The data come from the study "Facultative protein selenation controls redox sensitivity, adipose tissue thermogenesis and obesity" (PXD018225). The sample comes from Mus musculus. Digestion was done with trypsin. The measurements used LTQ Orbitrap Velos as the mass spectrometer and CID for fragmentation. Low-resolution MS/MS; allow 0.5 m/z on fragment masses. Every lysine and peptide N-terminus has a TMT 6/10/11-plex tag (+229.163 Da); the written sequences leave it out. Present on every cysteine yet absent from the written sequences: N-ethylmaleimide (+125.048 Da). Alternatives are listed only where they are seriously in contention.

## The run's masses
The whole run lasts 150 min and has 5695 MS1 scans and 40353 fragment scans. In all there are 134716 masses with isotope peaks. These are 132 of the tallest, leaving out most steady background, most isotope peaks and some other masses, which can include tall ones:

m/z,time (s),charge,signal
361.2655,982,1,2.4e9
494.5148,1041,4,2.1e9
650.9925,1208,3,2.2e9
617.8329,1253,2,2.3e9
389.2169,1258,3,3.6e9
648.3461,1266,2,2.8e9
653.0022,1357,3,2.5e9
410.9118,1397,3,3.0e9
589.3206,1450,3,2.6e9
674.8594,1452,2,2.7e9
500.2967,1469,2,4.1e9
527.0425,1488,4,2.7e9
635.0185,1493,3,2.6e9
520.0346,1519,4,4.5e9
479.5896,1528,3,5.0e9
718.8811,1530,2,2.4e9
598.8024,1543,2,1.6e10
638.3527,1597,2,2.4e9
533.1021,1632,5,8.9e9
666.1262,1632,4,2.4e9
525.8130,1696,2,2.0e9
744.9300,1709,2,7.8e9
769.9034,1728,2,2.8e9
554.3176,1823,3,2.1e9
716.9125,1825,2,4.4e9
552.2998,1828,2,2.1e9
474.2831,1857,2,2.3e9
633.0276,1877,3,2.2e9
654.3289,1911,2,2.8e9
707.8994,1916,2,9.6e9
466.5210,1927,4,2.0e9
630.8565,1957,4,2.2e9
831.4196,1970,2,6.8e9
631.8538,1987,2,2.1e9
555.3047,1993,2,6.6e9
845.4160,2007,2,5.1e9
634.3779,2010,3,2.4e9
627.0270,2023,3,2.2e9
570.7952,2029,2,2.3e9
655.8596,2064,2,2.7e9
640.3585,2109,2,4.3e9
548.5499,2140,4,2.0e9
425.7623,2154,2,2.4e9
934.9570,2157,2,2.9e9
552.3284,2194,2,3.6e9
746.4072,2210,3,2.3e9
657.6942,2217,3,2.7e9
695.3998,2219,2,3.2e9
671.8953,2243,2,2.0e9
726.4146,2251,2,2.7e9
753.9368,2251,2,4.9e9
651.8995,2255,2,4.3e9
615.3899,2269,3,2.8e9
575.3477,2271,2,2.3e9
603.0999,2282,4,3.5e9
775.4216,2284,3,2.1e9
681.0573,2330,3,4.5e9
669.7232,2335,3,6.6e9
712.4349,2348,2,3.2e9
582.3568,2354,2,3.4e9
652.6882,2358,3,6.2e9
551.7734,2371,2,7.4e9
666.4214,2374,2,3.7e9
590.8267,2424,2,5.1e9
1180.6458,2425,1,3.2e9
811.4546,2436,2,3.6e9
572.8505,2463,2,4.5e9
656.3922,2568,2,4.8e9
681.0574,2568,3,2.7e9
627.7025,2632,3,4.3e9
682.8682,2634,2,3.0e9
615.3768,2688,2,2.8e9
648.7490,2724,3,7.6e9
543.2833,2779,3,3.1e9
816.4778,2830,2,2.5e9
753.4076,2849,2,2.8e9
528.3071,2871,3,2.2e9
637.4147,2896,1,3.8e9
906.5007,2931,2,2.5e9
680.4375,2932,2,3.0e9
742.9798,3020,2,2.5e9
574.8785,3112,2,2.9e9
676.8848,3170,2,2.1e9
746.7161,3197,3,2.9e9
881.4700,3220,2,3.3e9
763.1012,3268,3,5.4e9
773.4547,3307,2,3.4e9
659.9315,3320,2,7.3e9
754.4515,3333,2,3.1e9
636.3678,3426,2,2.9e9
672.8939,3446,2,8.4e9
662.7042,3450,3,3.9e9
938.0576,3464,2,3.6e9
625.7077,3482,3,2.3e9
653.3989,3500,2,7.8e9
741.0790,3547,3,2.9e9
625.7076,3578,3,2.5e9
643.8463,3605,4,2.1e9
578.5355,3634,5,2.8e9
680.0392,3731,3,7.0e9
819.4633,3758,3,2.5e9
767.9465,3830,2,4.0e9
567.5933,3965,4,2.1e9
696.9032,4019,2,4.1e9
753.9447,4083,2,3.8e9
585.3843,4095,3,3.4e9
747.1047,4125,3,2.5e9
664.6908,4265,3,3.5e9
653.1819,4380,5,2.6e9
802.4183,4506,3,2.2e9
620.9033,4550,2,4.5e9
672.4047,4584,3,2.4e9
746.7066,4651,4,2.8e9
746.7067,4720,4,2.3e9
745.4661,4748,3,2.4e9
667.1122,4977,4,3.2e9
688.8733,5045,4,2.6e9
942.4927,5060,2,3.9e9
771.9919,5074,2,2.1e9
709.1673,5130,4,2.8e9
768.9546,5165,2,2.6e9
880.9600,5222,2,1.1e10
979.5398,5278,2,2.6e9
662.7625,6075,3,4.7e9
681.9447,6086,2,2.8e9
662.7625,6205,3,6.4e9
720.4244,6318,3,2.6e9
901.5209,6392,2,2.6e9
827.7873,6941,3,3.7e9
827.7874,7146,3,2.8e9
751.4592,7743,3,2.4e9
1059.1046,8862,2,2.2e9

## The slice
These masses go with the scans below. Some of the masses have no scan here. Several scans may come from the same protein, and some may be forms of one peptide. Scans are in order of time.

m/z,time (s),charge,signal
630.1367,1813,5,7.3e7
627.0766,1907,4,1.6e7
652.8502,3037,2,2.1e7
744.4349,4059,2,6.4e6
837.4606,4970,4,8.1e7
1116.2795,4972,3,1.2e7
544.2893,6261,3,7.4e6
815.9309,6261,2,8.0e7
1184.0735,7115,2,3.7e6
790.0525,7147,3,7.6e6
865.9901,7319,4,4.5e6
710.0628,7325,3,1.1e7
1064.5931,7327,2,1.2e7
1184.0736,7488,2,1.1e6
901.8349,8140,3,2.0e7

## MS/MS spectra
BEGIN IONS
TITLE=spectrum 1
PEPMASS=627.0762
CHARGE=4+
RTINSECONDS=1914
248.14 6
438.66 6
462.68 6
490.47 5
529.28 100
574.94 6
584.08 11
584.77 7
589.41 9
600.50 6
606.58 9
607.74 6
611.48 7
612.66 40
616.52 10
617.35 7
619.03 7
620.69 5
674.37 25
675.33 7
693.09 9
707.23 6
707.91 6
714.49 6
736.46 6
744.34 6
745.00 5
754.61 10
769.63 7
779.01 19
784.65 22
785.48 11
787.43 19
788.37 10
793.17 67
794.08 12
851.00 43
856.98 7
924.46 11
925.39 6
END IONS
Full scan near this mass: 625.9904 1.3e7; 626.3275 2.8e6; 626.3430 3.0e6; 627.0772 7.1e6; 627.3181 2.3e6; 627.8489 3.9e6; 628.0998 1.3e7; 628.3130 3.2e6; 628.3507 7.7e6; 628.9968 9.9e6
Match: no reliable match

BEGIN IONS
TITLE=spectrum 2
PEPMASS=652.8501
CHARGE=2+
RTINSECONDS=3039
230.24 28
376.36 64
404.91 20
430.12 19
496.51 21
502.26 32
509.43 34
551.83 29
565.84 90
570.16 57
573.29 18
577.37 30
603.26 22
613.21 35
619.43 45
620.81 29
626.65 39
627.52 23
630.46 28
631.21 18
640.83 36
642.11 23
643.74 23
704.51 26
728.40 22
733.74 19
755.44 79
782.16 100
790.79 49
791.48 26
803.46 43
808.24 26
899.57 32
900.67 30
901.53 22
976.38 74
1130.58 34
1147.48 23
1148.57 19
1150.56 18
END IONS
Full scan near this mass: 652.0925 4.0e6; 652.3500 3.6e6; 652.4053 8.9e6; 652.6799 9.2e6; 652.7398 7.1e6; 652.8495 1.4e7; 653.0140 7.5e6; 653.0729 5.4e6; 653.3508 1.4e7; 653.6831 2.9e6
Match: VTFPECVR
Estimated confidence: 0.99
Protein: E3 ubiquitin-protein ligase MYCBP2 (Mycbp2, Q7TPH6)
Peak identities:
ion	m/z
y3	502.26
b3	577.37
parent-H2O 2+	643.74
y5	728.40
b5	803.46
y7	976.38
b7	1130.58

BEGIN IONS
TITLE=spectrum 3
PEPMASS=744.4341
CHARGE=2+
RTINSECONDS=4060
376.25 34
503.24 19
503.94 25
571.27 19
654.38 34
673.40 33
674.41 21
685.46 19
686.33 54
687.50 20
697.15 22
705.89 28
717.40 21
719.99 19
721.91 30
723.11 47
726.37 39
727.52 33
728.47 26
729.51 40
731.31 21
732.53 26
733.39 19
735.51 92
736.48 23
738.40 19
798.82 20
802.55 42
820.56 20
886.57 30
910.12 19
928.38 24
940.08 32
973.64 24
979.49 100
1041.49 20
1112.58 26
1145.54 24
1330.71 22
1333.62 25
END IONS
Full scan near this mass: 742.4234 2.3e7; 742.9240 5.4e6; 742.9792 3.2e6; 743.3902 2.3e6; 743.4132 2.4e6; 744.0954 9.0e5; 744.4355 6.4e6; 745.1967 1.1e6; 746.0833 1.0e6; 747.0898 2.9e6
Match: ICDELIAK
Estimated confidence: 0.99
Protein: Transforming, acidic coiled-coil containing protein 2 (Tacc2, E9Q8T1) (or a close relative)
Peak identities:
ion	m/z
y1	376.25
b2	571.27
y4	673.40
b3	686.33
b3 isotope	687.50
parent-H2O 2+	735.51
y5	802.55
b5	928.38
b6	1041.49
b7	1112.58
y7	1145.54

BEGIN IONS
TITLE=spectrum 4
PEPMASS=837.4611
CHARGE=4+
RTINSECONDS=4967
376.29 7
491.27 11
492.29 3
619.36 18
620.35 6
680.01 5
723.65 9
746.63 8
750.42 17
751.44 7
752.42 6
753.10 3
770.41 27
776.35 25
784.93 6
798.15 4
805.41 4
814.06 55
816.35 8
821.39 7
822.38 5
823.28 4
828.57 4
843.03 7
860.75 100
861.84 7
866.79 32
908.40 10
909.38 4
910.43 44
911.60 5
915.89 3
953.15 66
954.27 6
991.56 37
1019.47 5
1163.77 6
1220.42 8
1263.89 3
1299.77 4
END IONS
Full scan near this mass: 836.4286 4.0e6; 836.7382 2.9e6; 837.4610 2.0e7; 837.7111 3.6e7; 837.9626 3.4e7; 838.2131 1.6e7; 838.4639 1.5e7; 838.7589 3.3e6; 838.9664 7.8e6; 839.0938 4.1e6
Match: YKENEKDTEVLMSALSAMQDK
Estimated confidence: 0.99
Protein: Macoilin (Maco1, Q7TQE6)
Peak identities:
ion	m/z
y1	376.29
y2	491.27
y2 isotope	492.29
y3	619.36
y3 isotope	620.35
b12 3+	723.65
y4 or b2	750.42
b14-H2O 3+ or b14-NH3 3+	770.41
b14 3+	776.35
b7 2+	798.15
b15 3+	814.06
y5	821.39
b17 3+ or y19 3+	866.79
y6	908.40
y6 isotope	909.38
b18 3+	910.43
b19 3+	953.15
b20 3+	991.56
b14 2+	1163.77
b15 2+	1220.42
b16 2+	1263.89

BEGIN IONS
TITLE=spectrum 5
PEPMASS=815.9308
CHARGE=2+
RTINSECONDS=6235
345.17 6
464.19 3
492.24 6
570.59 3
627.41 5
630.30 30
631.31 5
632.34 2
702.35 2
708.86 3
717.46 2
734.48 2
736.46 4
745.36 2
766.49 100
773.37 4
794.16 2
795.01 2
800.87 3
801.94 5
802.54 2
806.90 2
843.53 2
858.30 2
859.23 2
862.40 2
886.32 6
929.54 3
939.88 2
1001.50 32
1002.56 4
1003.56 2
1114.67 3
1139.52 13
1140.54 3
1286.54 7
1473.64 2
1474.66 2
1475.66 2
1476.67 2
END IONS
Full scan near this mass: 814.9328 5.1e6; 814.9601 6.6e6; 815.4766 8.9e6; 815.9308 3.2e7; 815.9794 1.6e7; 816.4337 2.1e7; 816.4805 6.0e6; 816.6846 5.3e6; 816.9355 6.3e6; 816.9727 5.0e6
Match: DFPLALDIGCGR
Estimated confidence: 0.99
Protein: Arginine-hydroxylase NDUFAF5, mitochondrial (Ndufaf5, A2APY7)
Peak identities:
ion	m/z
b1	345.17
a2	464.19
b2	492.24
y5	630.30
y5 isotope	631.31
b4	702.35
b5	773.37
parent-H2O 2+	806.90
y8	929.54
b7	1001.50
b7 isotope	1002.56
b8	1114.67
y10	1139.52
y10 isotope	1140.54
y11	1286.54

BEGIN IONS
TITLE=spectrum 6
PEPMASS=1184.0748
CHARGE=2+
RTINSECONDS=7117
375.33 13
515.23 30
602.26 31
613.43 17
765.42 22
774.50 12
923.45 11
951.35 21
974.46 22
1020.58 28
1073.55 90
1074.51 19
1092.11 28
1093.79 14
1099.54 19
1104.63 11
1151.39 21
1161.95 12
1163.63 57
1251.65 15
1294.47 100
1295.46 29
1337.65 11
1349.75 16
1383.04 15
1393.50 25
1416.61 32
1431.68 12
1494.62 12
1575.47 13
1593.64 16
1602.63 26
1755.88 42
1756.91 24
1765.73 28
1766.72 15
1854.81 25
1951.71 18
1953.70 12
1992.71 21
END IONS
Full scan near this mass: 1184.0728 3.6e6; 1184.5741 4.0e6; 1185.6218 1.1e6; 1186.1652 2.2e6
Match: WGEYWCDVTVNGLDTVR
Estimated confidence: 0.99
Protein: Large ribosomal subunit protein bL9m (Mrpl9, Q99N94)
Peak identities:
ion	m/z
y3	375.33
b3	602.26
b4	765.42
y7	774.50
a5	923.45
b5	951.35
y9	974.46
y10	1073.55
y10 isotope	1074.51
a6	1151.39
b7	1294.47
b7 isotope	1295.46
b8	1393.50
y12	1416.61
b9	1494.62
b10	1593.64
y13	1602.63
y14	1765.73
y14 isotope	1766.72
y16	1951.71
b14	1992.71

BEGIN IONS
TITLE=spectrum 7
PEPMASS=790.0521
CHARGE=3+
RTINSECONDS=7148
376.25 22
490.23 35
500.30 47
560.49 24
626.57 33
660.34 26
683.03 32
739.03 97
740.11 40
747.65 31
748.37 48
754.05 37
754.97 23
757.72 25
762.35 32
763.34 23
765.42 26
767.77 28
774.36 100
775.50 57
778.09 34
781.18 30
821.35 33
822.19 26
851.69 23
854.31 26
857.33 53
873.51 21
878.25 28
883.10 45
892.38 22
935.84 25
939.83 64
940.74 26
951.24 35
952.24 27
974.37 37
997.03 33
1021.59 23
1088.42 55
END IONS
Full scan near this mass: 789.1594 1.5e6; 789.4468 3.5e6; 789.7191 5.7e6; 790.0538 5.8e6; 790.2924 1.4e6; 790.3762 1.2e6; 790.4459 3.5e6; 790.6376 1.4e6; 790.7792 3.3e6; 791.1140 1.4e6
Match: WGEYWCDVTVNGLDTVR selected as M+1
Estimated confidence: 0.99
Protein: Large ribosomal subunit protein bL9m (Mrpl9, Q99N94)
Peak identities:
ion	m/z
y4	490.23
y6	660.34
b9-H2O 2+	739.03
b9 2+	747.65
b4	765.42
y7	774.36
y7 isotope	775.50
b11 2+	854.31
y8	873.51
b12 2+	883.10
b13 2+	939.83
b5	951.24
b5 isotope	952.24
y9	974.37
b14 2+	997.03

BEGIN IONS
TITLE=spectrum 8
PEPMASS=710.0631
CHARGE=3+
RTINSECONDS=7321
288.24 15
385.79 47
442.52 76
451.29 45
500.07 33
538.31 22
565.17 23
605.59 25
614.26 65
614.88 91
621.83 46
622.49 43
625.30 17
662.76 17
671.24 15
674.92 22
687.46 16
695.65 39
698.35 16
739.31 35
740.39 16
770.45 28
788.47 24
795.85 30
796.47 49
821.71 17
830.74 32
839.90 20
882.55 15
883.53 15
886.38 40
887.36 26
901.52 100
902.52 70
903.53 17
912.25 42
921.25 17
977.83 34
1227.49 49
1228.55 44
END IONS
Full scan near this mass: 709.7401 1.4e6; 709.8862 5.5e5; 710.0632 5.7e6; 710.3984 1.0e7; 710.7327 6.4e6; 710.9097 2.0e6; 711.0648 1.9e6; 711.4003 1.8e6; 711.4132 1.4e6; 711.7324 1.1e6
Match: GVTTVTLPMIFNSSYLR
Estimated confidence: 0.99
Protein: E3 ubiquitin-protein ligase MYCBP2 (Mycbp2, Q7TPH6)
Peak identities:
ion	m/z
y2	288.24
y3	451.29
b8 2+ or y8 2+	500.07
y4	538.31
b9 2+	565.17
y10 2+	614.26
b10 2+	621.83
y5	625.30
y11 2+	671.24
b5	687.46
b11 2+	695.65
y6	739.31
y6 isotope	740.39
b6-H2O	770.45
b6	788.47
b13 2+	795.85
y14 2+	821.71
b14 2+	839.90
b7-H2O	883.53
y7	886.38
y7 isotope	887.36
b7	901.52
b7 isotope	902.52
b15 2+ or y16 2+	921.25
b16 2+	977.83
y10	1227.49
y10 isotope	1228.55

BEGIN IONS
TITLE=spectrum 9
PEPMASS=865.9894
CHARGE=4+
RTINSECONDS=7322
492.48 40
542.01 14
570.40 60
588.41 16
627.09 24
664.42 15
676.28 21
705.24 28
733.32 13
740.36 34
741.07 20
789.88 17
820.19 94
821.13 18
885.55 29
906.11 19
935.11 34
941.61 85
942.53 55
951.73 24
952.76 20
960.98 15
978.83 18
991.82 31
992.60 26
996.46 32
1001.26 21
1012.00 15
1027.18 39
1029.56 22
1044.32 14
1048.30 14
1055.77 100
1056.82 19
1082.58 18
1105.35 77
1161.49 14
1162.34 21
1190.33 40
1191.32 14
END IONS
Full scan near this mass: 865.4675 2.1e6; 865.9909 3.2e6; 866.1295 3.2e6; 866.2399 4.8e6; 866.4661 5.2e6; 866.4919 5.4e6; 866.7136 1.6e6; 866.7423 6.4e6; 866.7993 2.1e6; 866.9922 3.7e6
Match: TPQVEQAVGIVGAVIMPHNMYLHSALVK
Estimated confidence: 0.99
Protein: Natural resistance-associated macrophage protein 2 (Slc11a2, P49282)
Peak identities:
ion	m/z
y3-H2O or b9 2+	570.40
y3	588.41
b14 2+	789.88
y12 2+	820.19
y13 2+	885.55
b23 3+	906.11
b24 3+	935.11
b17-H2O 2+	951.73
b17 2+	960.98
y15 2+	991.82
y7 or b26 3+	996.46
y26 3+	1012.00
y16 2+	1027.18
b18 2+ or b27 3+	1029.56
y27 3+	1044.32
y17 2+	1055.77
b8	1082.58
y18 2+	1105.35
y19 2+	1161.49
y20 2+	1190.33

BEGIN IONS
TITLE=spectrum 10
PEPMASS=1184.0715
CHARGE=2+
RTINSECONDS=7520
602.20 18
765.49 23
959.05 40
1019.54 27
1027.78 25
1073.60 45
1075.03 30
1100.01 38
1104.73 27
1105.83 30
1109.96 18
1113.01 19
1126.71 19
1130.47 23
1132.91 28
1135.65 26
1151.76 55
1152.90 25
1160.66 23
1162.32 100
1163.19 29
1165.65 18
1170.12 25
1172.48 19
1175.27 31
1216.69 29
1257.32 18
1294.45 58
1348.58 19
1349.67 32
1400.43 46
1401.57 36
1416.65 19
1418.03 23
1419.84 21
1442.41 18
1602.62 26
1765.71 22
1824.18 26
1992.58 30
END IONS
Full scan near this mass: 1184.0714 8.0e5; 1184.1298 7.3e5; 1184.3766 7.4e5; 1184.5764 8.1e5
Same precursor as scan 6, but 7 min later. Shared peaks include that scan's b3, b4, b7, b14, y10, y12, y13 and y14.
Match: WGEYWCDVTVNGLDTVR
Estimated confidence: 0.90
Protein: Large ribosomal subunit protein bL9m (Mrpl9, Q99N94)
Peak identities:
ion	m/z
b3	602.20
b4	765.49
y10	1073.60
parent-H2O 2+	1175.27
b7	1294.45
y12	1416.65
y13	1602.62
y14	1765.71
b14	1992.58

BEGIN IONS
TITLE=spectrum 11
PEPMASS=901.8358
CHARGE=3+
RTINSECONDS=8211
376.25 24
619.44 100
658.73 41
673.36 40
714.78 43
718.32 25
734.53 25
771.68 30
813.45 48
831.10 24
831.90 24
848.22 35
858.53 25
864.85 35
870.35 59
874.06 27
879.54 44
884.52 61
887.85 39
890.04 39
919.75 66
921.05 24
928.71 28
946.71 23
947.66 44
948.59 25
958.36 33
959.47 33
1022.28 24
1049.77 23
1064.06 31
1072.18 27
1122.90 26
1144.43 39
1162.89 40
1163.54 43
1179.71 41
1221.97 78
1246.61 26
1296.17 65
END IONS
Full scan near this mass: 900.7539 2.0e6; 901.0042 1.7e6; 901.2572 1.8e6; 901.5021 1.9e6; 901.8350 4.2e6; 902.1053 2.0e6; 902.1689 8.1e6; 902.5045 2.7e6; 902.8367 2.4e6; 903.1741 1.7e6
Match: LGLTAQPELYLLNTVDADSVVSR
Estimated confidence: 0.60
Protein: Natural resistance-associated macrophage protein 2 (Slc11a2, P49282), if the peptide is right
Peak identities:
ion	m/z
b11 2+	714.78
b12 2+	771.68
b6	813.45
y8	848.22
b15-H2O 2+	919.75
b15 2+	928.71
y9	947.66
y9 isotope	948.59
b19 2+	1122.90
b21 2+	1221.97

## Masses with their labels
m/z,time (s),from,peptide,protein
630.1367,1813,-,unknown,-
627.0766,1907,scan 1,unknown,-
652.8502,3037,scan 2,VTFPECVR,Mycbp2
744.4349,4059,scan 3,ICDELIAK,Tacc2 (or a close relative)
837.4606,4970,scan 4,YKENEKDTEVLMSALSAMQDK,Maco1
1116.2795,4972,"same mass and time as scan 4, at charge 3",YKENEKDTEVLMSALSAMQDK,Maco1
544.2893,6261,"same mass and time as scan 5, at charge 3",DFPLALDIGCGR,Ndufaf5
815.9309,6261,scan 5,DFPLALDIGCGR,Ndufaf5
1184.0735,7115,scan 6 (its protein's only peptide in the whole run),WGEYWCDVTVNGLDTVR,Mrpl9 (rests on one peptide)
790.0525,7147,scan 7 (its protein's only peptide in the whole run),WGEYWCDVTVNGLDTVR selected as M+1,Mrpl9 (rests on one peptide)
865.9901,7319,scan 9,TPQVEQAVGIVGAVIMPHNMYLHSALVK,Slc11a2
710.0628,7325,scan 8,GVTTVTLPMIFNSSYLR,Mycbp2
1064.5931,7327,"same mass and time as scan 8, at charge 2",GVTTVTLPMIFNSSYLR,Mycbp2
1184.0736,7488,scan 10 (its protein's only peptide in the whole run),WGEYWCDVTVNGLDTVR,Mrpl9 (rests on one peptide)
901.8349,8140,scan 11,LGLTAQPELYLLNTVDADSVVSR (uncertain),"Slc11a2, if the peptide is right"

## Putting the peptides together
- Scans 2 and 8: 2 peptides of E3 ubiquitin-protein ligase MYCBP2 (Mycbp2, Q7TPH6). These scans cover residues 2036-2043 and 4210-4226 of its 4749 residues.